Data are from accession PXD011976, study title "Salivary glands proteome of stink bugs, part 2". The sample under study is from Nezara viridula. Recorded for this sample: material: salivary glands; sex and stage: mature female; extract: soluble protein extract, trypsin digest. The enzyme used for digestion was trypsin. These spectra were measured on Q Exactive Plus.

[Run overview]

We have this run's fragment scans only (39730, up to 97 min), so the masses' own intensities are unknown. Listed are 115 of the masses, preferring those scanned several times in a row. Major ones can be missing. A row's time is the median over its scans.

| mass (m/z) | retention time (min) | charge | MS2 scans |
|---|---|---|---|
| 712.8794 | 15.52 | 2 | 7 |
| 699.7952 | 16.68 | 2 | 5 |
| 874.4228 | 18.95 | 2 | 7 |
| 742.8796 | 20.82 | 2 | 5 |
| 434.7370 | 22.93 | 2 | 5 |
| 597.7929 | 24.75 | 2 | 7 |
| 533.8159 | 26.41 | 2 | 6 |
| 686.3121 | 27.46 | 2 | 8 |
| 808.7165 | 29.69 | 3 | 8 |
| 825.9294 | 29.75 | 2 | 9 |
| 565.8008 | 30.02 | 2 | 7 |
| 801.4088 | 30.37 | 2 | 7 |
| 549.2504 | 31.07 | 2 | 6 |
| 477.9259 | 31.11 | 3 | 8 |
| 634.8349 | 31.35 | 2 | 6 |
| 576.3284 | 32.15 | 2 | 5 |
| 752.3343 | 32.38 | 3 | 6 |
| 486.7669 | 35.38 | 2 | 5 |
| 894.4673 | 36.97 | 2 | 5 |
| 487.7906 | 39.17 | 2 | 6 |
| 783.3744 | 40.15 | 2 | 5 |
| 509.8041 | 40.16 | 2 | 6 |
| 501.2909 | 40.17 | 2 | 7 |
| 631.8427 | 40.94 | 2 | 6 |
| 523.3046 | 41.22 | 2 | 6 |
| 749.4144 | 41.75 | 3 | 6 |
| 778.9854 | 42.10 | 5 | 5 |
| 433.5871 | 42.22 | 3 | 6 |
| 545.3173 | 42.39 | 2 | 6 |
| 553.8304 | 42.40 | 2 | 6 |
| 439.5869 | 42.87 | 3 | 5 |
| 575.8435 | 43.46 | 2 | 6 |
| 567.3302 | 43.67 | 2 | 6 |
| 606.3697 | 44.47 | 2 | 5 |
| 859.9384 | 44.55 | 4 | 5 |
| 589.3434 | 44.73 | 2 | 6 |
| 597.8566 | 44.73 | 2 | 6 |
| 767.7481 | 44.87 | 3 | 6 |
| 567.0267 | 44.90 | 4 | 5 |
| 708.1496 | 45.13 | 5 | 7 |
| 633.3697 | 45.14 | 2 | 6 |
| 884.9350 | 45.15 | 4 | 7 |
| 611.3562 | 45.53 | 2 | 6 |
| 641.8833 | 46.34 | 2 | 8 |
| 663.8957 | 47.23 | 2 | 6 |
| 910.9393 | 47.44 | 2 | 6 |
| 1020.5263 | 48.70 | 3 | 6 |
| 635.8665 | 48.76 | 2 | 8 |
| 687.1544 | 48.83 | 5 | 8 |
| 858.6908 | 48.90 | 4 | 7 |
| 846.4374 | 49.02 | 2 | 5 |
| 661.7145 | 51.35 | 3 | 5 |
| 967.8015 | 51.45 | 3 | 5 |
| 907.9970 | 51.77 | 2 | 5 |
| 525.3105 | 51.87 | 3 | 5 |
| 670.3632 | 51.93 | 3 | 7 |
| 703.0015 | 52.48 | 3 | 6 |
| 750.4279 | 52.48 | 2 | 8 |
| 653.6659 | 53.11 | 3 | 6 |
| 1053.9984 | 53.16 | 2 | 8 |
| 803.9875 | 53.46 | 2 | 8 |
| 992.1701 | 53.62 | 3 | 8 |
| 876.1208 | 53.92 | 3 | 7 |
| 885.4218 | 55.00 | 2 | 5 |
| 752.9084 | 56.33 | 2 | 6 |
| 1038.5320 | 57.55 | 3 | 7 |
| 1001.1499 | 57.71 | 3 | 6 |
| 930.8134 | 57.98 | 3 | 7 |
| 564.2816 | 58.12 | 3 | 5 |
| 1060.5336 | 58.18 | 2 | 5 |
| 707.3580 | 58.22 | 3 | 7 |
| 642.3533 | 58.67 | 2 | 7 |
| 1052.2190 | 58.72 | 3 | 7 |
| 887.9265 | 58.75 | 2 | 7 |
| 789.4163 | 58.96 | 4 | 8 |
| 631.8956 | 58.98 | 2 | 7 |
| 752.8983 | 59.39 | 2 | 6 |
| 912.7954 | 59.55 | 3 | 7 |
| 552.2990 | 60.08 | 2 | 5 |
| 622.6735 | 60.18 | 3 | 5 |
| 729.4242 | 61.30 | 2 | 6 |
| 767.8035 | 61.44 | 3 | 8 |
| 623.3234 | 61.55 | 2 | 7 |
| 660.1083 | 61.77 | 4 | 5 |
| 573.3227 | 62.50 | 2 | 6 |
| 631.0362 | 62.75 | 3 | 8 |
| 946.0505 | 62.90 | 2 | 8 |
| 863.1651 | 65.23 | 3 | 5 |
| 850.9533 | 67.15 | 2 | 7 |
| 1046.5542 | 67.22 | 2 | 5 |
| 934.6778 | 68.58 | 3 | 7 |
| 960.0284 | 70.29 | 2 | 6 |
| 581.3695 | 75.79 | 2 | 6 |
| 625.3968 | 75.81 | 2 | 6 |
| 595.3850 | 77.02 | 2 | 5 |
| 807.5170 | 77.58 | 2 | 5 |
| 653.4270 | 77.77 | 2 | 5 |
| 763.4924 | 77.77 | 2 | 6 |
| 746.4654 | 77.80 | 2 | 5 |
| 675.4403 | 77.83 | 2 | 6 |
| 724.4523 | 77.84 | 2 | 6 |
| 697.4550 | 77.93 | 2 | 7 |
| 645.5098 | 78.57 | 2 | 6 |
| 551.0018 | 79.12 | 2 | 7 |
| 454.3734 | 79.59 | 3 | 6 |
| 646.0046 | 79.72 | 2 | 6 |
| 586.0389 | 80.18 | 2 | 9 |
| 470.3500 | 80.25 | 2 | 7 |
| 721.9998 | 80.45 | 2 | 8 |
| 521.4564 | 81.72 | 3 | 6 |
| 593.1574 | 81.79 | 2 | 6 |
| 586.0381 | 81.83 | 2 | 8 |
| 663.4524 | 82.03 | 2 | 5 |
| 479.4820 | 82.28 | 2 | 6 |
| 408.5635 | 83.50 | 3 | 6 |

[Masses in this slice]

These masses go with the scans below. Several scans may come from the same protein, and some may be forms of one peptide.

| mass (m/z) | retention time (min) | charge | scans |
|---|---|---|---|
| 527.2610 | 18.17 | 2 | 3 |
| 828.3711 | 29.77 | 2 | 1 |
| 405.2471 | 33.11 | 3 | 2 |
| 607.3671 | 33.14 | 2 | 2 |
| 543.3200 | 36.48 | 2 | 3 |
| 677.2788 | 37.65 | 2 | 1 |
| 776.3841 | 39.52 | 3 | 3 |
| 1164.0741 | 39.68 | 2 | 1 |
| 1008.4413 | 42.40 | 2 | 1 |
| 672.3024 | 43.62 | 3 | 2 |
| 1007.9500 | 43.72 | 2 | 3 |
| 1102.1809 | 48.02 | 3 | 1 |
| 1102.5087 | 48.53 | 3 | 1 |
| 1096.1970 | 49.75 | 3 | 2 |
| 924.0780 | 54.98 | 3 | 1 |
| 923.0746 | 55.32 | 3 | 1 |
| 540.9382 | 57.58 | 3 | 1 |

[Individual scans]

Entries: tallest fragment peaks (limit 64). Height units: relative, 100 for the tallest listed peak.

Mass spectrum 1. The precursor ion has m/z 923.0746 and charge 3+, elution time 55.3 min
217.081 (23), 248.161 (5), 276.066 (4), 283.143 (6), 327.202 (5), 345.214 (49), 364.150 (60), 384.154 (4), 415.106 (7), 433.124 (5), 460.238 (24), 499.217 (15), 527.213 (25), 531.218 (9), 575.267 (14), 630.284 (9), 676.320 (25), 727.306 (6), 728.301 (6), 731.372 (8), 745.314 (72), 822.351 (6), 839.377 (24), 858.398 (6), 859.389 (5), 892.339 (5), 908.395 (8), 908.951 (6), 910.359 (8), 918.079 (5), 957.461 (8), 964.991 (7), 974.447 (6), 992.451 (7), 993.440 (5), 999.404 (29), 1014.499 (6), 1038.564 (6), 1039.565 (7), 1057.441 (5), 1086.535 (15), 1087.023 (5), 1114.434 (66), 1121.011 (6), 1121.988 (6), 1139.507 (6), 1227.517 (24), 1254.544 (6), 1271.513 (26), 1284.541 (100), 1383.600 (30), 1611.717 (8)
Ranked matches:
1. TDFYPGDNFVDIVGLDC(cam)YTDDPTK (prob. 99%)
From: a variant or close relative of GH26 domain-containing protein (NEZAVI_LOCUS674, A0A9P0E386)
Peak annotations:
217.081: b(2)
248.161: y(2)
276.066: int. DC(cam)
327.202: y(3)-18
345.214: y(3)
364.150: b(3)
460.238: y(4)
499.217: a(4)
527.213: b(4)
531.218: int. PGDNF
575.267: y(5)
630.284: int. PGDNFV
676.320: y(6)
822.351: y(7)-17
839.377: y(7)
892.339: b(8)-18
910.359: b(8)
999.404: y(8)
1114.434: y(9)
1121.011: y(20)^2
1227.517: y(10)
1271.513: b(11)
1284.541: y(11)
1383.600: y(12)
1611.717: y(14)

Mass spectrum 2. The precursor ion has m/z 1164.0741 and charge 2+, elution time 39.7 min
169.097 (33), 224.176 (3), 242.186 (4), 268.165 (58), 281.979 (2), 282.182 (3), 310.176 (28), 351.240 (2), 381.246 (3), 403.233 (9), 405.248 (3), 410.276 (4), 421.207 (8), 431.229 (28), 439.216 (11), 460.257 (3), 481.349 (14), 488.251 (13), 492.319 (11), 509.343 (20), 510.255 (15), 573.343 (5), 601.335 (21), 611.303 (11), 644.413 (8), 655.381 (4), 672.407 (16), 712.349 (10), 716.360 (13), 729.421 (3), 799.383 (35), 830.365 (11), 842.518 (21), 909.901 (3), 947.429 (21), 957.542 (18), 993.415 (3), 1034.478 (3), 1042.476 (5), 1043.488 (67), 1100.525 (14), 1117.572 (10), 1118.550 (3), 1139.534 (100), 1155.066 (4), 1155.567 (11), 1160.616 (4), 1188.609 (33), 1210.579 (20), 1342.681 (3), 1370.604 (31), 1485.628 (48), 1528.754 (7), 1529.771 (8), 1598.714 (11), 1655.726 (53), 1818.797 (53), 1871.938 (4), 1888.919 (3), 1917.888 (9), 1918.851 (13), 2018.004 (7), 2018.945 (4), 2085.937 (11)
Ranked matches:
1. KLPAVYGIDC(cam)APGWSTTAEYK (prob. 99%)
From: GH26 domain-containing protein (NEZAVI_LOCUS674, A0A9P0E386)
Peak annotations:
169.097: int. PA
224.176: b(2)-18
242.186: b(2)
268.165: int. PAV
282.182: int. LPA
310.176: y(2)
381.246: int. LPAV
410.276: b(4)
421.207: y(3)-18
431.229: int. PAVY
439.216: y(3)
481.349: a(5)
488.251: int. PAVYG
492.319: b(5)-17
509.343: b(5)
510.255: y(4)
601.335: int. PAVYGI
611.303: y(5)
644.413: a(6)
655.381: b(6)-17
672.407: b(6)
712.349: y(6)
729.421: b(7)
799.383: y(7)
842.518: b(8)
909.901: y(16)^2
957.542: b(9)
1034.478: y(19)-18^2
1042.476: y(9)
1043.488: y(19)^2
1117.572: b(10)
1139.534: y(10)
1155.066: p-18^2
1155.567: p-17^2
1160.616: a(11)
1188.609: b(11)
1210.579: y(11)
1342.681: b(13)
1370.604: y(12)
1485.628: y(13)
1528.754: b(14)
1529.771: b(14) M+1
1598.714: y(14)
1655.726: y(15)
1818.797: y(16)
1888.919: b(18)
1917.888: y(17)
2085.937: y(19)

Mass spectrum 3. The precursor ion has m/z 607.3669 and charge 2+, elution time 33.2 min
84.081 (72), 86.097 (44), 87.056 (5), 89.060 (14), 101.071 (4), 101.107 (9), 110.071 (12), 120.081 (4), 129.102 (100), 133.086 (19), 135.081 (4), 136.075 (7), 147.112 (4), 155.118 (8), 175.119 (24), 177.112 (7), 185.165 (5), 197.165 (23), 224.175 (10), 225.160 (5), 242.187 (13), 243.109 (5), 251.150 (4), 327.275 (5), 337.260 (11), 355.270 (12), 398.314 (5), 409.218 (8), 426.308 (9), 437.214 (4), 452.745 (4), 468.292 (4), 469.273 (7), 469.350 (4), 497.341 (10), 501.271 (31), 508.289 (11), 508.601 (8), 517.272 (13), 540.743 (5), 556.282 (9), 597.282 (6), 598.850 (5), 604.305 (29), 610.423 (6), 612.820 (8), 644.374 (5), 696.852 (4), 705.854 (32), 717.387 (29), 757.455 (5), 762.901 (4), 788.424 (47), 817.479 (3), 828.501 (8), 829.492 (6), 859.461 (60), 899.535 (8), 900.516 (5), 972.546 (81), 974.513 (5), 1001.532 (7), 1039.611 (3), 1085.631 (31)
Ranked matches:
1. KLLAALSGLGDR (prob. 99%)
From: GH26 domain-containing protein (NEZAVI_LOCUS674, A0A9P0E386)
Peak annotations:
84.081: imm(K-17)
86.097: imm(L/I)
101.107: a(1)
175.119: y(1)
224.175: b(2)-18
225.160: b(2)-17
242.187: b(2)
327.275: a(3)
337.260: b(3)-18
355.270: b(3)
398.314: a(4)
426.308: b(4)
469.350: a(5)
497.341: b(5)
517.272: y(5)
598.850: p-17^2
604.305: y(6)
610.423: b(6)
717.387: y(7)
788.424: y(8)
859.461: y(9)
972.546: y(10)
1039.611: b(11)
1085.631: y(11)
Another precursor seems to contribute: GANAAAINLLER/2 at m/z 606.84, with b(3) 243.109, y(5) 644.374, y(6) 757.455, y(8) 899.535

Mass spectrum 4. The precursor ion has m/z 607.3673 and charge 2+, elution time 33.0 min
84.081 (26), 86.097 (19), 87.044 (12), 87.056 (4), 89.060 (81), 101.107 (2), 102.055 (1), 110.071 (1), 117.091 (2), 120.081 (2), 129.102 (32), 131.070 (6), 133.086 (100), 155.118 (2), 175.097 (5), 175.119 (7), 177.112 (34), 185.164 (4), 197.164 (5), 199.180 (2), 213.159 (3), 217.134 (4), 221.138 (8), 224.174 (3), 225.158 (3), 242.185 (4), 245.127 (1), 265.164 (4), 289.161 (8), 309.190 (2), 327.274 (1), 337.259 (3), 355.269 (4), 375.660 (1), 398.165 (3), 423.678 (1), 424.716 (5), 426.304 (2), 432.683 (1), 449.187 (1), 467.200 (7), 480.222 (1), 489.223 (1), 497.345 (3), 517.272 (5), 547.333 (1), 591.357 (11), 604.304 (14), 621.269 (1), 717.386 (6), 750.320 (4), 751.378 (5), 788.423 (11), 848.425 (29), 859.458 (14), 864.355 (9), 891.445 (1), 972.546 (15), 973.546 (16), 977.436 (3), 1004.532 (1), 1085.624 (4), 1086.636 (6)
Same precursor as scan 3 and at about the same time. Shared peaks include that scan's y(1), y(5), y(6), y(7), y(8), y(9), y(10) and y(11).
Ranked matches:
1. KLLAALSGLGDR (prob. 99%)
From: GH26 domain-containing protein (NEZAVI_LOCUS674, A0A9P0E386)
Peak annotations:
84.081: imm(K-17)
86.097: imm(L/I)
101.107: a(1)
175.119: y(1)
224.174: b(2)-18
225.158: b(2)-17
242.185: b(2)
327.274: a(3)
337.259: b(3)-18
355.269: b(3)
426.304: b(4)
497.345: b(5)
517.272: y(5)
604.304: y(6)
717.386: y(7)
788.423: y(8)
859.458: y(9)
972.546: y(10)
973.546: y(10) M+1
1085.624: y(11)
1086.636: y(11) M+1

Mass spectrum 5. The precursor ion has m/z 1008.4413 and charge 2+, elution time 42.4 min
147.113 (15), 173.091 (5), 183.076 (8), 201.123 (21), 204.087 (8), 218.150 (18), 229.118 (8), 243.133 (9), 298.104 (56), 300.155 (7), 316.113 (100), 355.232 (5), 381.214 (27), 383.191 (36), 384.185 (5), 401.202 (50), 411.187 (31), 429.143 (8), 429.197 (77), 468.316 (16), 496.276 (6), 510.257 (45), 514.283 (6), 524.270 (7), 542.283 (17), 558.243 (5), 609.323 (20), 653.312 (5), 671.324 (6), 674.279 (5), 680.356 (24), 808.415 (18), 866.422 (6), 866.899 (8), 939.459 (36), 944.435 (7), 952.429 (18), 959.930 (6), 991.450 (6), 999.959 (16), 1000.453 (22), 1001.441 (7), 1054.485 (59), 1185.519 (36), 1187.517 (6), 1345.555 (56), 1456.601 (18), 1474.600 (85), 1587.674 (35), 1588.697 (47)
Ranked matches:
1. EADIIEC(cam)MN(deam)MQAVEYAK (prob. 99%)
From: GH26 domain-containing protein (NEZAVI_LOCUS674, A0A9P0E386)
Peak annotations:
147.113: y(1)
173.091: a(2)
183.076: b(2)-18
201.123: y(2)-17
218.150: y(2)
229.118: int. DI
243.133: int. IE
298.104: b(3)-18
300.155: int. ADI
316.113: b(3)
381.214: y(3)
401.202: a(4)
411.187: b(4)-18
429.197: b(4)
510.257: y(4)
514.283: a(5)
524.270: b(5)-18
542.283: b(5)
609.323: y(5)
653.312: b(6)-18
671.324: b(6)
680.356: y(6)
808.415: y(7)
939.459: y(8)
1054.485: y(9)
1185.519: y(10)
1345.555: y(11)
1456.601: y(12)-18
1474.600: y(12)
1587.674: y(13)

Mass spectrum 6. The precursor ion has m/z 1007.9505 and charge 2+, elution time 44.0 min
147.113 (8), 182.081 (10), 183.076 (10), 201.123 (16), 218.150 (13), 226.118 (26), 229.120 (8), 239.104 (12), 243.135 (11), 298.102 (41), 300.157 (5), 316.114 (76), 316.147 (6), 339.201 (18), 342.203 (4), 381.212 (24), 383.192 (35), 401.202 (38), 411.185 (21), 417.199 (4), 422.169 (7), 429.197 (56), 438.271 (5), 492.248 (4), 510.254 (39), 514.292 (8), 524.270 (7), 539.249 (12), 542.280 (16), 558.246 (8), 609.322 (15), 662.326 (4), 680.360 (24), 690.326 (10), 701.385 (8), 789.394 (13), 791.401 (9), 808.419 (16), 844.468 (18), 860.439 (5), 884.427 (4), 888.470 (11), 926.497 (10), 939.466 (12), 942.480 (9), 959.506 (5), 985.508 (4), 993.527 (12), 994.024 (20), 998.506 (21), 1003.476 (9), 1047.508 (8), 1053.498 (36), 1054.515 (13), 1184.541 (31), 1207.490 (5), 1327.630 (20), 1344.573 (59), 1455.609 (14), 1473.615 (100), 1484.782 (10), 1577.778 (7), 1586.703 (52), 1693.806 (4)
Against scan 5, the neutral mass is about 0.98 Da lighter. Recurring here: scan 5's y(1), y(2), y(3), y(4), y(5), y(6), y(7) and y(8). Moved by the same mass: scan 5's y(9) to 1053.498, y(10) to 1184.541, y(11) to 1344.573, y(12) to 1473.615, y(13) to 1586.703.
Ranked matches:
1. EADIIEC(cam)MNMQAVEYAK (prob. 99%)
From: GH26 domain-containing protein (NEZAVI_LOCUS674, A0A9P0E386)
Peak annotations:
147.113: y(1)
183.076: b(2)-18
201.123: y(2)-17
218.150: y(2)
229.120: int. DI
243.135: int. IE
298.102: b(3)-18
300.157: int. ADI
316.114: b(3)
342.203: int. DII
381.212: y(3)
401.202: a(4)
411.185: b(4)-18
429.197: b(4)
492.248: y(4)-18
510.254: y(4)
524.270: b(5)-18
542.280: b(5)
609.322: y(5)
680.360: y(6)
791.401: y(7)-17
808.419: y(7)
939.466: y(8)
1053.498: y(9)
1184.541: y(10)
1207.490: b(10)
1344.573: y(11)
1455.609: y(12)-18
1473.615: y(12)
1586.703: y(13)

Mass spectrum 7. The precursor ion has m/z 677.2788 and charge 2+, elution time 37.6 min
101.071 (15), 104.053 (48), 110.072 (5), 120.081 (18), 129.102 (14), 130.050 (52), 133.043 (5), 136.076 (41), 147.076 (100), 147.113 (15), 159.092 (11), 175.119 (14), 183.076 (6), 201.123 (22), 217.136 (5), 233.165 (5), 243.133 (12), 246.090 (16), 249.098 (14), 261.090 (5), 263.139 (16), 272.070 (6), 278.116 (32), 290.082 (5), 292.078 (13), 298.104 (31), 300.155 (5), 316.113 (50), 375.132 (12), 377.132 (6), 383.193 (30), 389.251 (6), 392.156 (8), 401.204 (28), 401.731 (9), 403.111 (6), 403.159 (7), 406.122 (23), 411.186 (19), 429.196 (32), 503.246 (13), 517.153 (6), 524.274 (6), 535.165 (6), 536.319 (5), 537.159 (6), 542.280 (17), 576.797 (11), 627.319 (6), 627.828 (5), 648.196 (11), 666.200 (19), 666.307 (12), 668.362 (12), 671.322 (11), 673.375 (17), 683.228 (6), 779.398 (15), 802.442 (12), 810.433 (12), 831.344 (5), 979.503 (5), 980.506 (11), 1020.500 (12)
Relative to scan 6, this peptide measures about 661.34 Da lighter. Recurring here: scan 6's b(3), b(4) and b(5). Shifted by that mass: scan 6's y(7) to 147.076 (y(1) here), y(8) to 278.116 (y(2) here), y(9) to 392.156 (y(3) here), y(11) to 683.228 (y(5) here).
Ranked matches:
1. EADIIEC(cam)MNMQ (prob. 99%)
From: GH26 domain-containing protein (NEZAVI_LOCUS674, A0A9P0E386)
Peak annotations:
101.071: imm(Q)
104.053: imm(M)
130.050: y(1)-17
133.043: imm(C(cam))
147.076: y(1)
183.076: b(2)-18
243.133: int. IE
246.090: int. MN
261.090: y(2)-17
272.070: int. EC(cam)-18
278.116: y(2)
290.082: int. EC(cam)
292.078: int. C(cam)M
298.104: b(3)-18
300.155: int. ADI
316.113: b(3)
375.132: y(3)-17
377.132: int. MNM
392.156: y(3)
401.204: a(4)
406.122: int. C(cam)MN
411.186: b(4)-18
429.196: b(4)
524.274: b(5)-18
535.165: int. EC(cam)MN
537.159: int. C(cam)MNM
542.280: b(5)
666.200: y(5)-17
671.322: b(6)
683.228: y(5)
831.344: b(7)

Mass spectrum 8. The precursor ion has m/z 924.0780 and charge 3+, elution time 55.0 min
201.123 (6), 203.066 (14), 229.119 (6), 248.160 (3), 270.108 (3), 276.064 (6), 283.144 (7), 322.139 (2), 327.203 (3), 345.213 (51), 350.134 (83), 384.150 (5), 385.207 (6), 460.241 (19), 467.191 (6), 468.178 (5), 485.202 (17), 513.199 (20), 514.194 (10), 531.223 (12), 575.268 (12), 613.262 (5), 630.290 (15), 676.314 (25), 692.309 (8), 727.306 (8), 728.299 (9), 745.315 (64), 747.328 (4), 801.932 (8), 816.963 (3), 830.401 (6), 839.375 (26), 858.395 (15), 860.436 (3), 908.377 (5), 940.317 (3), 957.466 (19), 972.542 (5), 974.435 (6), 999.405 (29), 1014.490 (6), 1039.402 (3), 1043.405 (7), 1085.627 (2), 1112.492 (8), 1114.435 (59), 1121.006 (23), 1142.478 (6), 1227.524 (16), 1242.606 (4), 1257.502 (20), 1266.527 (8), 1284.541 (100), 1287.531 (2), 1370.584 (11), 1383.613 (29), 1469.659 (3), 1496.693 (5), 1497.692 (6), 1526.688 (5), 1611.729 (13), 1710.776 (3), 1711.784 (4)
Ranked matches:
1. TDFYPGDNFVDIVGLDC(cam)YTDDPTK at M+3 (prob. 99%)
From: a variant or close relative of GH26 domain-containing protein (NEZAVI_LOCUS674, A0A9P0E386)
Peak annotations:
201.123: int. DI-28
229.119: int. DI
248.160: y(2)
270.108: int. PGD
276.064: int. DC(cam)
327.203: y(3)-18
345.213: y(3)
384.150: int. PGDN
385.207: int. DIVG
460.241: y(4)
531.223: int. PGDNF
575.268: y(5)
630.290: int. PGDNFV
676.314: y(6)
692.309: y(12)^2
839.375: y(7)
999.405: y(8)
1112.492: y(20)-17^2
1114.435: y(9)
1121.006: y(20)^2
1227.524: y(10)
1266.527: y(11)-18
1284.541: y(11)
1383.613: y(12)
1496.693: y(13)
1497.692: y(13) M+1
1611.729: y(14)
1710.776: y(15)
1711.784: y(15) M+1

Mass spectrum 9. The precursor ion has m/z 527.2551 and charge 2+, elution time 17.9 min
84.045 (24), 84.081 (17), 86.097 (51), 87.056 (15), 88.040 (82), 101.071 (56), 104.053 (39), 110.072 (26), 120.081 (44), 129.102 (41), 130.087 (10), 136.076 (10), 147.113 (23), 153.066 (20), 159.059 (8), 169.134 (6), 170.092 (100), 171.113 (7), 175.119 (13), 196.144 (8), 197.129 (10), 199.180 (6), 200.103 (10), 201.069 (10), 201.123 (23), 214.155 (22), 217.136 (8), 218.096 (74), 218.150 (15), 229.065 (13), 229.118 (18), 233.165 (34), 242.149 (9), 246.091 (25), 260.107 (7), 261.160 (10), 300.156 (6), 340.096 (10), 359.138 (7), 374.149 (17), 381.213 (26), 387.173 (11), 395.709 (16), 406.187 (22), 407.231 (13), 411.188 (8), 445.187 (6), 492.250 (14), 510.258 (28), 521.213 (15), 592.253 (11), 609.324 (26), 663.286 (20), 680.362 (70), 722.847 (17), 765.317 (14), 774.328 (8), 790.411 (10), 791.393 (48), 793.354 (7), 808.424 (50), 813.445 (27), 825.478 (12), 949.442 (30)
Relative to scan 6, the neutral mass is about 961.39 Da lighter. Shared peaks include scan 6's y(1), y(2), y(3), y(4), y(5), y(6) and y(7).
Ranked matches:
1. NMQAVEYAK (prob. 99%)
From: GH26 domain-containing protein (NEZAVI_LOCUS674, A0A9P0E386)
Peak annotations:
84.045: imm(E-18)
84.081: imm(K-17)
87.056: a(1)
101.071: imm(Q)
104.053: imm(M)
129.102: y(1)-18
130.087: y(1)-17
136.076: imm(Y)
147.113: y(1)
201.123: y(2)-17
218.096: a(2)
218.150: y(2)
229.065: b(2)-17
246.091: b(2)
300.156: int. AVE
374.149: b(3)
381.213: y(3)
395.709: y(7)-18^2
445.187: b(4)
492.250: y(4)-18
510.258: y(4)
609.324: y(5)
680.362: y(6)
790.411: y(7)-18
791.393: y(7)-17
808.424: y(7)

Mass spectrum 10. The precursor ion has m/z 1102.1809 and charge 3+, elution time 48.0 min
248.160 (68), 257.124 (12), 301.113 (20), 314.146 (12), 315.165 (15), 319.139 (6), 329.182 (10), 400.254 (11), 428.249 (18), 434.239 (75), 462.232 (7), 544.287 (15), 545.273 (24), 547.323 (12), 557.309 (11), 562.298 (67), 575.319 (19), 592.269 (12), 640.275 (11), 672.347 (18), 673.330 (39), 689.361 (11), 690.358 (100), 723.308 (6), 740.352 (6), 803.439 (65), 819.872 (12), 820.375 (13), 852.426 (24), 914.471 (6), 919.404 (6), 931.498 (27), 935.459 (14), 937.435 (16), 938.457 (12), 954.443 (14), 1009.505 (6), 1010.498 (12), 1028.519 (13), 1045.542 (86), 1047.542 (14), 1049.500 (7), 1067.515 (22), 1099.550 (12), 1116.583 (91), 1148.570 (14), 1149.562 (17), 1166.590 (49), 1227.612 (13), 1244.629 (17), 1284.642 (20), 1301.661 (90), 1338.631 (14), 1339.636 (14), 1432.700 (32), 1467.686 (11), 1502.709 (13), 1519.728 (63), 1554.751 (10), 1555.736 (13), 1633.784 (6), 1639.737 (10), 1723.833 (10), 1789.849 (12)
Ranked matches:
1. VLSGAFGGYTNVGDENGFSMGQANQIQQWTK (prob. 99%)
From: GH26 domain-containing protein (NEZAVI_LOCUS674, A0A9P0E386)
Peak annotations:
248.160: y(2)
257.124: int. QQ
301.113: int. ENG
314.146: int. QAN
315.165: int. TNV
319.139: int. NGF
329.182: int. LSGA
400.254: a(5)
428.249: b(5)
434.239: y(3)
544.287: y(4)-18
545.273: y(4)-17
547.323: a(6)
557.309: b(6)-18
562.298: y(4)
575.319: b(6)
672.347: y(5)-18
673.330: y(5)-17
689.361: b(8)
690.358: y(5)
803.439: y(6)
852.426: b(9)
914.471: y(7)-17
931.498: y(7)
935.459: b(10)-18
1028.519: y(8)-17
1045.542: y(8)
1049.500: b(11)-18
1067.515: b(11)
1099.550: y(9)-17
1116.583: y(9)
1148.570: b(12)-18
1149.562: b(12)-17
1166.590: b(12)
1227.612: y(10)-17
1244.629: y(10)
1284.642: y(11)-17
1301.661: y(11)
1338.631: b(14)
1339.636: b(14) M+1
1432.700: y(12)
1467.686: b(15)
1502.709: y(13)-17
1519.728: y(13)
1723.833: y(15)

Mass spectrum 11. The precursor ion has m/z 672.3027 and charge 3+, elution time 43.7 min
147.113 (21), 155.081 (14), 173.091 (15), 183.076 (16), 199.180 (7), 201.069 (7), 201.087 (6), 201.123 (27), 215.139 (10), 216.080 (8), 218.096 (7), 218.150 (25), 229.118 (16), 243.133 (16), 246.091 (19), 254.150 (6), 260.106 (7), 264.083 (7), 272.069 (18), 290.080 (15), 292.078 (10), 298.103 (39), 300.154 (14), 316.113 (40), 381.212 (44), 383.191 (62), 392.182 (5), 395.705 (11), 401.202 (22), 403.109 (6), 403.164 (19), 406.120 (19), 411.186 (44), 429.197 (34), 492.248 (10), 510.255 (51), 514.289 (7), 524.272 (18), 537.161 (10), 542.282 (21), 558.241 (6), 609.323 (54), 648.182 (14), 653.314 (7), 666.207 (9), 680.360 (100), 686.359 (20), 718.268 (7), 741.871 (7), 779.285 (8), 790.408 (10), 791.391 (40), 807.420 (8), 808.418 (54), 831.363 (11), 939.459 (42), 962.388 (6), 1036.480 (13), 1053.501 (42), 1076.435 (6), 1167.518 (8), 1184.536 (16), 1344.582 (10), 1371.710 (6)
The same neutral mass as scan 6, at another charge and at about the same time. The peaks in common include that scan's y(4), y(5), y(6), y(7), y(8), y(9), y(10) and y(11).
Ranked matches:
1. EADIIEC(cam)MNMQAVEYAK (prob. 99%)
From: GH26 domain-containing protein (NEZAVI_LOCUS674, A0A9P0E386)
Peak annotations:
147.113: y(1)
173.091: a(2)
183.076: b(2)-18
201.087: b(2)
201.123: y(2)-17
215.139: int. IE-28
218.096: int. MN-28
218.150: y(2)
229.118: int. DI
243.133: int. IE
246.091: int. MN
260.106: int. MQ
264.083: int. C(cam)M-28
272.069: int. EC(cam)-18
290.080: int. EC(cam)
292.078: int. C(cam)M
298.103: b(3)-18
300.154: int. ADI
316.113: b(3)
381.212: y(3)
392.182: int. VEY
395.705: y(7)-18^2
401.202: a(4)
403.164: int. IEC(cam)
406.120: int. C(cam)MN
411.186: b(4)-18
429.197: b(4)
492.248: y(4)-18
510.255: y(4)
514.289: a(5)
524.272: b(5)-18
537.161: int. C(cam)MNM
542.282: b(5)
609.323: y(5)
653.314: b(6)-18
680.360: y(6)
790.408: y(7)-18
791.391: y(7)-17
808.418: y(7)
939.459: y(8)
962.388: b(8)
1036.480: y(9)-17
1053.501: y(9)
1076.435: b(9)
1167.518: y(10)-17
1184.536: y(10)
1344.582: y(11)

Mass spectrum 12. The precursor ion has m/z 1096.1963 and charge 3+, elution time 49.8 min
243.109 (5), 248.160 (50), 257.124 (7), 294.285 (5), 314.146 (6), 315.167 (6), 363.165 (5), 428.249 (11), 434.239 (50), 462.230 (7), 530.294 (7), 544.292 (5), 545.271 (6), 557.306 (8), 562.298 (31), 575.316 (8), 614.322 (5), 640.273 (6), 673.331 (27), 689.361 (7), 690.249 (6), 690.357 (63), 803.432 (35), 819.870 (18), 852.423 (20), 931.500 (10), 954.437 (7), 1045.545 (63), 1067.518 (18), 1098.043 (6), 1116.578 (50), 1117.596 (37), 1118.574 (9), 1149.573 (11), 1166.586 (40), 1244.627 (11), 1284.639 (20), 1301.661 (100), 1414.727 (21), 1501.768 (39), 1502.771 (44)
Ranked matches:
1. VLSGAFGGYTNVGDENGFSLGQANQIQQWTK (prob. 99%)
From: a variant or close relative of GH26 domain-containing protein (NEZAVI_LOCUS674, A0A9P0E386)
Peak annotations:
243.109: int. NQ
248.160: y(2)
257.124: int. QQ
314.146: int. QAN
315.167: int. TNV
363.165: int. SGAF
428.249: b(5)
434.239: y(3)
544.292: y(4)-18
545.271: y(4)-17
557.306: b(6)-18
562.298: y(4)
575.316: b(6)
614.322: b(7)-18
673.331: y(5)-17
689.361: b(8)
690.357: y(5)
803.432: y(6)
852.423: b(9)
931.500: y(7)
1045.545: y(8)
1067.518: b(11)
1116.578: y(9)
1149.573: b(12)-17
1166.586: b(12)
1244.627: y(10)
1284.639: y(11)-17
1301.661: y(11)
1414.727: y(12)
1501.768: y(13)
1502.771: y(13) M+1

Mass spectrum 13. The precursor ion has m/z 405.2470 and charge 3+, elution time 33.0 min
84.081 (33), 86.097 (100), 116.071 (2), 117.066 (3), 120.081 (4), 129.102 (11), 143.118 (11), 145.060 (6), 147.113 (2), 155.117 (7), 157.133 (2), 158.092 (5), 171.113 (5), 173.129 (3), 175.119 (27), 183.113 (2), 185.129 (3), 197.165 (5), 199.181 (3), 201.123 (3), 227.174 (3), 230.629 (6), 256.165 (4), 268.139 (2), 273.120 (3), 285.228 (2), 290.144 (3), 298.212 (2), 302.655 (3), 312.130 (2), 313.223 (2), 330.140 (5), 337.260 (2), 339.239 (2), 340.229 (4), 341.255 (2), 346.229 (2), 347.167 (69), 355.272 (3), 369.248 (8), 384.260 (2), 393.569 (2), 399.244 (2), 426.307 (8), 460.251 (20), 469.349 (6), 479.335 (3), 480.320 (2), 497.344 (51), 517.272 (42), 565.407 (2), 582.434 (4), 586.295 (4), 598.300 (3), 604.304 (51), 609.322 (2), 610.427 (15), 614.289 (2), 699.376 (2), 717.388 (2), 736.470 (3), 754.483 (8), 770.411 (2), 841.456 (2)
Same neutral mass as scan 3, in a different charge state and at about the same time. Recurring here: scan 3's b(3), b(4), b(5), b(6), y(1), y(5), y(6) and y(7).
Ranked matches:
1. KLLAALSGLGDR (prob. 99%)
From: GH26 domain-containing protein (NEZAVI_LOCUS674, A0A9P0E386)
Peak annotations:
84.081: imm(K-17)
86.097: imm(L/I)
117.066: int. SG-28
143.118: int. GL-28
145.060: int. SG
157.133: int. LA-28
158.092: y(1)-17
171.113: int. GL
173.129: int. LS-28
175.119: y(1)
183.113: int. LS-18
185.129: int. LA
199.181: int. LL-28
201.123: int. LS
227.174: int. LL
230.629: y(4)^2
256.165: int. LAA
273.120: y(2)-17
290.144: y(2)
298.212: int. LLA
302.655: y(6)^2
330.140: y(3)-17
337.260: b(3)-18
340.229: b(7)-18^2
347.167: y(3)
355.272: b(3)
369.248: int. LLAA
399.244: p-18^3
426.307: b(4)
460.251: y(4)
469.349: a(5)
479.335: b(5)-18
480.320: b(5)-17
497.344: b(5)
517.272: y(5)
582.434: a(6)
586.295: y(6)-18
604.304: y(6)
610.427: b(6)
699.376: y(7)-18
717.388: y(7)
736.470: b(8)-18
754.483: b(8)
770.411: y(8)-18
841.456: y(9)-18

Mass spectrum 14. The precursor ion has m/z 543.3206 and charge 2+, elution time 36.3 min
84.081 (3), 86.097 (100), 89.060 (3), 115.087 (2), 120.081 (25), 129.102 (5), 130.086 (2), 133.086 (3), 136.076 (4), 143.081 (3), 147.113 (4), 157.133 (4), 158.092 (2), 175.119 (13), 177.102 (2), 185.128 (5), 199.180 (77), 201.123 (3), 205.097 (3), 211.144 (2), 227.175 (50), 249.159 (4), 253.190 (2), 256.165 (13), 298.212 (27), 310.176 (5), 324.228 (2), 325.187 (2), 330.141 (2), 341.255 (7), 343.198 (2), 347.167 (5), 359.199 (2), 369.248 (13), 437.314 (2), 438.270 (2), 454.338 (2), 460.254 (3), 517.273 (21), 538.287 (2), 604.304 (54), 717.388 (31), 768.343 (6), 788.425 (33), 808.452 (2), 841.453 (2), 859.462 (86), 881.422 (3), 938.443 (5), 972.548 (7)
Relative to scan 13, the neutral mass is about 128.09 Da lighter. Shared peaks include scan 13's y(1), y(3), y(4), y(5), y(6) and y(7). Moved by the same mass: that scan's b(3) to 227.175 (b(2) here), b(4) to 298.212 (b(3) here), b(5) to 369.248 (b(4) here).
Ranked matches:
1. LLAALSGLGDR (prob. 99%)
From: GH26 domain-containing protein (NEZAVI_LOCUS674, A0A9P0E386)
Peak annotations:
86.097: imm(L/I)
115.087: int. AA-28
143.081: int. AA
157.133: int. LA-28
158.092: y(1)-17
175.119: y(1)
185.128: int. LA
199.180: a(2)
201.123: int. LS
227.175: b(2)
256.165: int. LAA
298.212: b(3)
330.141: y(3)-17
341.255: a(4)
343.198: int. AALS
347.167: y(3)
359.199: y(7)^2
369.248: b(4)
460.254: y(4)
517.273: y(5)
604.304: y(6)
717.388: y(7)
788.425: y(8)
841.453: y(9)-18
859.462: y(9)
972.548: y(10)

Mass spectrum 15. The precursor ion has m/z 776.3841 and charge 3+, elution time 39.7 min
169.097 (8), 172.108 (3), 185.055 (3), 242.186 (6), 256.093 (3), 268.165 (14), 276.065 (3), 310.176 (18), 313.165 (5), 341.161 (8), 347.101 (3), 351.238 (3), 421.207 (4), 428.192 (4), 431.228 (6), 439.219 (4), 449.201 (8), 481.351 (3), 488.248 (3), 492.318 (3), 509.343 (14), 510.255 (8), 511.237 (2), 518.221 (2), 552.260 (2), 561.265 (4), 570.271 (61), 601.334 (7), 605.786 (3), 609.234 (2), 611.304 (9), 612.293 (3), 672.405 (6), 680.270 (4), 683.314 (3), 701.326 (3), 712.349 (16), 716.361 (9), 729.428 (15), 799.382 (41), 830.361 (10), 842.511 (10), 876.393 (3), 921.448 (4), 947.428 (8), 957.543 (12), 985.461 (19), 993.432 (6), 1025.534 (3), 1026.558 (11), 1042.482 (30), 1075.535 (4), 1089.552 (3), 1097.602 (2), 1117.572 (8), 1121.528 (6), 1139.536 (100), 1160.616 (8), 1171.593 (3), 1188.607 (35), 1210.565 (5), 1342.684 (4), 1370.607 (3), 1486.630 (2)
Same neutral mass as scan 2, at another charge and at about the same time. Shared peaks include scan 2's y(4), y(5), y(6), y(7), y(9), y(10), y(11) and y(12).
Ranked matches:
1. KLPAVYGIDC(cam)APGWSTTAEYK (prob. 99%)
From: GH26 domain-containing protein (NEZAVI_LOCUS674, A0A9P0E386)
Peak annotations:
169.097: int. PA
242.186: b(2)
268.165: int. PAV
276.065: int. DC(cam)
310.176: y(2)
341.161: int. PGW
347.101: int. DC(cam)A
421.207: y(3)-18
428.192: int. PGWS
431.228: int. PAVY
439.219: y(3)
449.201: int. YGID
481.351: a(5)
488.248: int. PAVYG
492.318: b(5)-17
509.343: b(5)
510.255: y(4)
561.265: y(10)-18^2
570.271: y(10)^2
601.334: int. PAVYGI
605.786: y(11)^2
611.304: y(5)
672.405: b(6)
712.349: y(6)
729.428: b(7)
799.382: y(7)
842.511: b(8)
957.543: b(9)
985.461: y(8)
1042.482: y(9)
1117.572: b(10)
1121.528: y(10)-18
1139.536: y(10)
1160.616: a(11)
1188.607: b(11)
1210.565: y(11)
1342.684: b(13)
1370.607: y(12)

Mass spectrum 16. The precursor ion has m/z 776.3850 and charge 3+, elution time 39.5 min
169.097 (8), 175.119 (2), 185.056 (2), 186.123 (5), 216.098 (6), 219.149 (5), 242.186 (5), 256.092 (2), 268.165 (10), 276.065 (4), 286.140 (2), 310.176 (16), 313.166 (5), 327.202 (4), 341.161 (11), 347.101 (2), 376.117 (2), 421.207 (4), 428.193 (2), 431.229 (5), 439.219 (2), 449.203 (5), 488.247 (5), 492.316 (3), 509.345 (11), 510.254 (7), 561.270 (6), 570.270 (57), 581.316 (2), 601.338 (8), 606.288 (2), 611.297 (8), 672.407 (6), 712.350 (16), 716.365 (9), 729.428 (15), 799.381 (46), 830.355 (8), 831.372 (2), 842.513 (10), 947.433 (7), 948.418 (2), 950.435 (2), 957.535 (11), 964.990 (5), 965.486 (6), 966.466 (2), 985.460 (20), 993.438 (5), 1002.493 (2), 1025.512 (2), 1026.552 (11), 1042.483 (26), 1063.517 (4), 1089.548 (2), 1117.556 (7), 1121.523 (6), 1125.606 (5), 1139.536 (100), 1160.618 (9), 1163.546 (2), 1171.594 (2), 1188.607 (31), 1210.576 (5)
The same neutral mass as scan 2, in a different charge state and at about the same time. Shared peaks include scan 2's y(3), y(4), y(5), y(6), y(7), y(9), y(10) and y(11).
Ranked matches:
1. KLPAVYGIDC(cam)APGWSTTAEYK (prob. 99%)
From: GH26 domain-containing protein (NEZAVI_LOCUS674, A0A9P0E386)
Peak annotations:
169.097: int. PA
242.186: b(2)
268.165: int. PAV
276.065: int. DC(cam)
286.140: int. GID
310.176: y(2)
341.161: int. PGW
347.101: int. DC(cam)A
421.207: y(3)-18
428.193: int. PGWS
431.229: int. PAVY
439.219: y(3)
449.203: int. YGID
488.247: int. PAVYG
492.316: b(5)-17
509.345: b(5)
510.254: y(4)
561.270: y(10)-18^2
570.270: y(10)^2
601.338: int. PAVYGI
611.297: y(5)
672.407: b(6)
712.350: y(6)
729.428: b(7)
799.381: y(7)
842.513: b(8)
950.435: y(17)-18^2
957.535: b(9)
985.460: y(8)
1042.483: y(9)
1121.523: y(10)-18
1139.536: y(10)
1160.618: a(11)
1188.607: b(11)
1210.576: y(11)

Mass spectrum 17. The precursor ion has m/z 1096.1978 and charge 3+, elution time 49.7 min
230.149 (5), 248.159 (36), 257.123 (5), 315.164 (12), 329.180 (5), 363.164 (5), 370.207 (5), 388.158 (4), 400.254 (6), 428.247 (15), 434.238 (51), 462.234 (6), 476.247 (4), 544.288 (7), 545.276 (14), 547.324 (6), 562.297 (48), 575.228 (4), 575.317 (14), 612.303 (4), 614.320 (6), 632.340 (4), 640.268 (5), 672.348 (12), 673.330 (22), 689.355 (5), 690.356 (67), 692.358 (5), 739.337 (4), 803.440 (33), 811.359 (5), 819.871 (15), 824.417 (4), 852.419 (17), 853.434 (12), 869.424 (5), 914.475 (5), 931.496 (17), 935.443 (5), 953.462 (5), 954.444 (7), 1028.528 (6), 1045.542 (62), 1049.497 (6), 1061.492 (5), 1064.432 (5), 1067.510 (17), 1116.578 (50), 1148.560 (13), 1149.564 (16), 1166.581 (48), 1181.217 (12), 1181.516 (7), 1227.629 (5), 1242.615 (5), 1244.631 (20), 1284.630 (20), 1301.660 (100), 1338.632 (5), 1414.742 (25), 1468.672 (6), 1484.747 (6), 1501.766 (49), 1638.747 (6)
The same precursor as scan 12 and at about the same time. The peaks in common include that scan's y(6), y(7), y(8), y(9), y(10), y(11), y(12) and y(13).
Ranked matches:
1. VLSGAFGGYTNVGDENGFSLGQANQIQQWTK (prob. 99%)
From: a variant or close relative of GH26 domain-containing protein (NEZAVI_LOCUS674, A0A9P0E386)
Peak annotations:
230.149: y(2)-18
248.159: y(2)
257.123: int. QQ
315.164: int. TNV
329.180: int. LSGA
363.164: int. SGAF
370.207: int. QIQ
400.254: a(5)
428.247: b(5)
434.238: y(3)
544.288: y(4)-18
545.276: y(4)-17
547.324: a(6)
562.297: y(4)
575.317: b(6)
614.320: b(7)-18
632.340: b(7)
672.348: y(5)-18
673.330: y(5)-17
689.355: b(8)
690.356: y(5)
803.440: y(6)
852.419: b(9)
853.434: y(15)^2
914.475: y(7)-17
931.496: y(7)
953.462: b(10)
1045.542: y(8)
1049.497: b(11)-18
1067.510: b(11)
1116.578: y(9)
1148.560: b(12)-18
1149.564: b(12)-17
1166.581: b(12)
1244.631: y(10)
1284.630: y(11)-17
1301.660: y(11)
1338.632: b(14)
1414.742: y(12)
1484.747: y(13)-17
1501.766: y(13)
1638.747: b(17)

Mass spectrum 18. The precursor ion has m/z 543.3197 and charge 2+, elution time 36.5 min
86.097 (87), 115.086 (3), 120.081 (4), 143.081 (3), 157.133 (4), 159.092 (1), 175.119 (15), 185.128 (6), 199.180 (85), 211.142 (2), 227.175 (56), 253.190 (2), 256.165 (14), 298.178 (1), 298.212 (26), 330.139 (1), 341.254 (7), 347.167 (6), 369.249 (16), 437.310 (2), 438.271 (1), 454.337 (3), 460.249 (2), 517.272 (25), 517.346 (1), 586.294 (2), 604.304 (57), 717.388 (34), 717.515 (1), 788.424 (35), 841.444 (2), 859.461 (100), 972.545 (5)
Same precursor as scan 14 and at about the same time. Recurring here: scan 14's y(3), y(4), y(5), y(6), y(7), y(8), y(9) and y(10).
Ranked matches:
1. LLAALSGLGDR (prob. 99%)
From: GH26 domain-containing protein (NEZAVI_LOCUS674, A0A9P0E386)
Peak annotations:
86.097: imm(L/I)
115.086: int. AA-28
143.081: int. AA
157.133: int. LA-28
175.119: y(1)
185.128: int. LA
199.180: a(2)
227.175: b(2)
256.165: int. LAA
298.212: b(3)
330.139: y(3)-17
341.254: a(4)
347.167: y(3)
369.249: b(4)
460.249: y(4)
517.272: y(5)
586.294: y(6)-18
604.304: y(6)
717.388: y(7)
788.424: y(8)
841.444: y(9)-18
859.461: y(9)
972.545: y(10)

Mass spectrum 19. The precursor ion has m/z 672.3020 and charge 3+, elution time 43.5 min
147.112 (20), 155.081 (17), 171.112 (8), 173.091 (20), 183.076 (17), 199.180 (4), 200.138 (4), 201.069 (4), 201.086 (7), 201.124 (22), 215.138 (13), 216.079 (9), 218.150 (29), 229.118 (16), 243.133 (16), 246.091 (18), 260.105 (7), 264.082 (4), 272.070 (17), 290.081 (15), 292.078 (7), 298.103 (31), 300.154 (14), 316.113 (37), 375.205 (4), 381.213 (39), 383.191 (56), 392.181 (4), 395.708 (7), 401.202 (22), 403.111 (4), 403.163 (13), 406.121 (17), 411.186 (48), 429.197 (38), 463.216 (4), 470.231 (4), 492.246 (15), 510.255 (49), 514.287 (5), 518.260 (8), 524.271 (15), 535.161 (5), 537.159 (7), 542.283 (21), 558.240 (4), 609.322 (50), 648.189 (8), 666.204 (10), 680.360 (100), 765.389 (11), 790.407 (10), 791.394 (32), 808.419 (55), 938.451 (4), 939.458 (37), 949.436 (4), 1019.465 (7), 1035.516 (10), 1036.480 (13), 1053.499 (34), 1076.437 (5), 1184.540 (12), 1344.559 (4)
The same precursor as scan 11 and at about the same time. The peaks in common include scan 11's y(4), y(5), y(6), y(7), y(8), y(9), y(10) and y(11).
Ranked matches:
1. EADIIEC(cam)MNMQAVEYAK (prob. 99%)
From: GH26 domain-containing protein (NEZAVI_LOCUS674, A0A9P0E386)
Peak annotations:
147.112: y(1)
171.112: int. AV
173.091: a(2)
183.076: b(2)-18
200.138: y(2)-18
201.086: b(2)
201.124: y(2)-17
215.138: int. IE-28
218.150: y(2)
229.118: int. DI
243.133: int. IE
246.091: int. MN
260.105: int. MQ
264.082: int. C(cam)M-28
272.070: int. EC(cam)-18
290.081: int. EC(cam)
292.078: int. C(cam)M
298.103: b(3)-18
300.154: int. ADI
316.113: b(3)
381.213: y(3)
392.181: int. VEY
395.708: y(7)-18^2
401.202: a(4)
403.163: int. IEC(cam)
406.121: int. C(cam)MN
411.186: b(4)-18
429.197: b(4)
463.216: int. AVEY
470.231: y(8)^2
492.246: y(4)-18
510.255: y(4)
514.287: a(5)
524.271: b(5)-18
535.161: int. EC(cam)MN
537.159: int. C(cam)MNM
542.283: b(5)
609.322: y(5)
680.360: y(6)
790.407: y(7)-18
791.394: y(7)-17
808.419: y(7)
939.458: y(8)
1036.480: y(9)-17
1053.499: y(9)
1076.437: b(9)
1184.540: y(10)
1344.559: y(11)

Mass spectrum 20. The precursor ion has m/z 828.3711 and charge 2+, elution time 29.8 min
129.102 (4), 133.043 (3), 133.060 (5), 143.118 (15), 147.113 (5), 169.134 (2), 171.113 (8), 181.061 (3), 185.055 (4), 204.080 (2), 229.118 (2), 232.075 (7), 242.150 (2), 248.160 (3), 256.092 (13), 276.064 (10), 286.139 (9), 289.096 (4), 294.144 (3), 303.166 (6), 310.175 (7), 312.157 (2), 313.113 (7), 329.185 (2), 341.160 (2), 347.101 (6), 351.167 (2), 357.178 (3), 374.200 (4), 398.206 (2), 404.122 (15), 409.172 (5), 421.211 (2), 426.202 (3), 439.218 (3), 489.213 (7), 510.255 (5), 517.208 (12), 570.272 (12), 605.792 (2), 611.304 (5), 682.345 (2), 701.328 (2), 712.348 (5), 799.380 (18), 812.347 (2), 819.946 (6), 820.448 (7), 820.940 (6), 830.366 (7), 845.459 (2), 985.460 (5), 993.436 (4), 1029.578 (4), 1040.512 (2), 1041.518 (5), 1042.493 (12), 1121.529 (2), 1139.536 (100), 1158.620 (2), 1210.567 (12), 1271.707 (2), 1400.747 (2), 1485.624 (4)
Compared with scan 15, this peptide measures about 671.40 Da lighter. Shared peaks include scan 15's y(6), y(7), y(8), y(9), y(10), y(10)^2, y(11) and y(11)^2. Shifted by that mass: scan 15's b(8) to 171.113 (b(2) here), b(9) to 286.139 (b(3) here), b(11) to 517.208 (b(5) here).
Ranked matches:
1. GIDC(cam)APGWSTTAEYK (prob. 99%)
From: GH26 domain-containing protein (NEZAVI_LOCUS674, A0A9P0E386)
Peak annotations:
129.102: y(1)-18
133.043: imm(C(cam))
143.118: a(2)
147.113: y(1)
171.113: b(2)
204.080: int. C(cam)A-28
229.118: int. ID
232.075: int. C(cam)A
276.064: int. DC(cam)
286.139: b(3)
310.175: y(2)
341.160: int. PGW
347.101: int. DC(cam)A
421.211: y(3)-18
439.218: y(3)
489.213: a(5)
510.255: y(4)
517.208: b(5)
570.272: y(10)^2
605.792: y(11)^2
611.304: y(5)
712.348: y(6)
799.380: y(7)
985.460: y(8)
1042.493: y(9)
1121.529: y(10)-18
1139.536: y(10)
1210.567: y(11)
1485.624: y(13)

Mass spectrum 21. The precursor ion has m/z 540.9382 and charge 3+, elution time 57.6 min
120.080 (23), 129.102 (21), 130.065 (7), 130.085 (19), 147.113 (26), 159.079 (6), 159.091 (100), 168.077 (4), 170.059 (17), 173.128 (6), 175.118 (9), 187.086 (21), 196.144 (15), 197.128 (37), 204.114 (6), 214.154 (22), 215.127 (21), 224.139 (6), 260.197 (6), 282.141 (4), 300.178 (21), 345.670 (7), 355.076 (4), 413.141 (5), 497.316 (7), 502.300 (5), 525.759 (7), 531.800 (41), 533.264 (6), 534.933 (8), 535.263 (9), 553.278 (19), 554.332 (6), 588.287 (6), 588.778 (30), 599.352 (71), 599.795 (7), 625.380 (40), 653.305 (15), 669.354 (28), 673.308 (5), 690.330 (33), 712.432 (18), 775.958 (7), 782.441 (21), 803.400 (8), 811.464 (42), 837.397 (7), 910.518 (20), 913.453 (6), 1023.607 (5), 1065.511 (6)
Ranked matches:
1. QLWQDLFHFMQK (prob. 90%)
From: a variant or close relative of GH26 domain-containing protein (NEZAVI_LOCUS674, A0A9P0E386)
Peak annotations:
120.080: imm(F)
129.102: y(1)-18
130.085: y(1)-17
147.113: y(1)
159.091: imm(W)
214.154: a(2)
224.139: b(2)-18
345.670: y(5)^2
525.759: b(8)-18^2
533.264: y(8)^2
534.933: p-18^3
535.263: p-17^3
553.278: y(4)
588.287: y(9)-18^2
588.778: y(9)-17^2
599.795: b(9)-17^2
653.305: b(5)-18
673.308: y(5)-17
690.330: y(5)
837.397: y(6)
913.453: b(7)-18
1065.511: y(8)
Another precursor seems to contribute: RNLLQWVLPVIDR/3 at m/z 541.33, with y(1) 175.118, b(4) 497.316, y(6) 712.432, b(7) 910.518, b(8) 1023.607

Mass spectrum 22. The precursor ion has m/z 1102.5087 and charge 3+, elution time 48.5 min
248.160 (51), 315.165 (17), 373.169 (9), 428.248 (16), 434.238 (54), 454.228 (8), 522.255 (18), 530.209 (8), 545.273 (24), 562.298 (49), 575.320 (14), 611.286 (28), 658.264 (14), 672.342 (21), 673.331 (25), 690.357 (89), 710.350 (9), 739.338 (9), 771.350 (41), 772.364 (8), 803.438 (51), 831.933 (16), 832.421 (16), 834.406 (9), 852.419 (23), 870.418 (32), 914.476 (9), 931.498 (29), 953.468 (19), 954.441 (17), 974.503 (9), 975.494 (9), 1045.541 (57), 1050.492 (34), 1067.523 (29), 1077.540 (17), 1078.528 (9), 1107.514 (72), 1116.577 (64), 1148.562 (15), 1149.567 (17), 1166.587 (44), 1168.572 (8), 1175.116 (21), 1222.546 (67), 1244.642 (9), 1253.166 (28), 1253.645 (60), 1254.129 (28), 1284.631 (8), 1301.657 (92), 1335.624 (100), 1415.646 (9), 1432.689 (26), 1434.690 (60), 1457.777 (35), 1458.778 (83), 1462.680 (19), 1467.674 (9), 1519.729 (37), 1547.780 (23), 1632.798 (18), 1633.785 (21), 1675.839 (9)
Relative to scan 10, the neutral mass is about 0.98 Da heavier. Shared peaks include scan 10's y(6), y(7), y(8), y(9), y(10), y(11), y(12) and y(13).
Ranked matches:
1. VLSGAFGGYTNVGDEN(deam)GFSMGQANQIQQWTK (prob. 90%)
From: GH26 domain-containing protein (NEZAVI_LOCUS674, A0A9P0E386)
Peak annotations:
248.160: y(2)
315.165: int. TNV
428.248: b(5)
434.238: y(3)
545.273: y(4)-17
562.298: y(4)
575.320: b(6)
672.342: y(5)-18
673.331: y(5)-17
690.357: y(5)
803.438: y(6)
834.406: b(9)-18
852.419: b(9)
914.476: y(7)-17
931.498: y(7)
953.468: b(10)
1045.541: y(8)
1050.492: b(11)-17
1067.523: b(11)
1116.577: y(9)
1148.562: b(12)-18
1149.567: b(12)-17
1166.587: b(12)
1244.642: y(10)
1284.631: y(11)-17
1301.657: y(11)
1432.689: y(12)
1467.674: b(15)
1519.729: y(13)

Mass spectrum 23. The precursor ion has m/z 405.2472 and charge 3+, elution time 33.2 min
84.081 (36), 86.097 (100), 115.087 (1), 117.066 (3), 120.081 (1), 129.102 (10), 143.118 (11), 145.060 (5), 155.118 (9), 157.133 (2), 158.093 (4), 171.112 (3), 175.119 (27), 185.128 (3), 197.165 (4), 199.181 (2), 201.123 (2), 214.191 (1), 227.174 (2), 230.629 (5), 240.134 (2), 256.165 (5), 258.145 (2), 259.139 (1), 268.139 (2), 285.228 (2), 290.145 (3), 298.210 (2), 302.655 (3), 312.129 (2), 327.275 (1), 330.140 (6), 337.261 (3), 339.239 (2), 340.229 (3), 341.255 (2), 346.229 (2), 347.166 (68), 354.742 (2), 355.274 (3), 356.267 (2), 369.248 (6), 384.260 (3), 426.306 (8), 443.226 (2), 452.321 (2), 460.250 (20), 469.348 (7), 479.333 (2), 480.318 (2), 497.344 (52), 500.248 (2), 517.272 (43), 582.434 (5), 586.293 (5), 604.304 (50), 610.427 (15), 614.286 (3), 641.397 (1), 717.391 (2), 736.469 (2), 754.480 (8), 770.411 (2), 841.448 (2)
Same neutral mass as scan 4, at another charge and at about the same time. Shared peaks include scan 4's b(3), b(4), b(5), y(1), y(5), y(6) and y(7).
Ranked matches:
1. KLLAALSGLGDR (prob. 99%)
From: GH26 domain-containing protein (NEZAVI_LOCUS674, A0A9P0E386)
Peak annotations:
84.081: imm(K-17)
86.097: imm(L/I)
117.066: int. SG-28
143.118: int. GL-28
145.060: int. SG
157.133: int. LA-28
158.093: y(1)-17
171.112: int. GL
175.119: y(1)
185.128: int. LA
199.181: int. LL-28
201.123: int. LS
214.191: a(2)
227.174: int. LL
230.629: y(4)^2
240.134: int. LSG-18
256.165: int. LAA
258.145: int. LSG
259.139: y(5)^2
290.145: y(2)
298.210: int. LLA
302.655: y(6)^2
327.275: a(3)
330.140: y(3)-17
337.261: b(3)-18
340.229: b(7)-18^2
347.166: y(3)
355.274: b(3)
369.248: int. LLAA
426.306: b(4)
443.226: y(4)-17
460.250: y(4)
469.348: a(5)
479.333: b(5)-18
480.318: b(5)-17
497.344: b(5)
500.248: y(5)-17
517.272: y(5)
582.434: a(6)
586.293: y(6)-18
604.304: y(6)
610.427: b(6)
717.391: y(7)
736.469: b(8)-18
754.480: b(8)
770.411: y(8)-18
841.448: y(9)-18

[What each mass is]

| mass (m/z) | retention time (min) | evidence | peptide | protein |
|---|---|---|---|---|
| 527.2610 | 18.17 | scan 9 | NMQAVEYAK | GH26 domain-containing protein (A0A9P0E386) |
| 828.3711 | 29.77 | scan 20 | GIDC(cam)APGWSTTAEYK | GH26 domain-containing protein (A0A9P0E386) |
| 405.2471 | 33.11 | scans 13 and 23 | KLLAALSGLGDR | GH26 domain-containing protein (A0A9P0E386) |
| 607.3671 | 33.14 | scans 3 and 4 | KLLAALSGLGDR | GH26 domain-containing protein (A0A9P0E386) |
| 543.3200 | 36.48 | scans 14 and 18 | LLAALSGLGDR | GH26 domain-containing protein (A0A9P0E386) |
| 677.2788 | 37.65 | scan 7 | EADIIEC(cam)MNMQ | GH26 domain-containing protein (A0A9P0E386) |
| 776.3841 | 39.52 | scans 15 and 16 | KLPAVYGIDC(cam)APGWSTTAEYK | GH26 domain-containing protein (A0A9P0E386) |
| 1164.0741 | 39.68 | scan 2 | KLPAVYGIDC(cam)APGWSTTAEYK | GH26 domain-containing protein (A0A9P0E386) |
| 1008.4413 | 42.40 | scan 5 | EADIIEC(cam)MN(deam)MQAVEYAK | GH26 domain-containing protein (A0A9P0E386) |
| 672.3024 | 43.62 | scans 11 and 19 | EADIIEC(cam)MNMQAVEYAK | GH26 domain-containing protein (A0A9P0E386) |
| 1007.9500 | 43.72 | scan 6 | EADIIEC(cam)MNMQAVEYAK | GH26 domain-containing protein (A0A9P0E386) |
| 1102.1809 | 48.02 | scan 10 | VLSGAFGGYTNVGDENGFSMGQANQIQQWTK | GH26 domain-containing protein (A0A9P0E386) |
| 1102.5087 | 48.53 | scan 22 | VLSGAFGGYTNVGDEN(deam)GFSMGQANQIQQWTK | GH26 domain-containing protein (A0A9P0E386) |
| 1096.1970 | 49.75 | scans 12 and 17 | VLSGAFGGYTNVGDENGFSLGQANQIQQWTK | a variant or close relative of GH26 domain-containing protein (A0A9P0E386) |
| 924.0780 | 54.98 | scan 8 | TDFYPGDNFVDIVGLDC(cam)YTDDPTK at M+3 | a variant or close relative of GH26 domain-containing protein (A0A9P0E386) |
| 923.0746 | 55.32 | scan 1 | TDFYPGDNFVDIVGLDC(cam)YTDDPTK | a variant or close relative of GH26 domain-containing protein (A0A9P0E386) |
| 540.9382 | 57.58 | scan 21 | QLWQDLFHFMQK | a variant or close relative of GH26 domain-containing protein (A0A9P0E386) |

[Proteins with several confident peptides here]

- Scans 1, 2, 3, 4, 5, 6, 7, 8, 9, 10, 11, 12, 13, 14, 15, 16, 17, 18, 19, 20, 21, 22 and 23: 11 peptides of GH26 domain-containing protein (NEZAVI_LOCUS674, A0A9P0E386) or of its close relatives.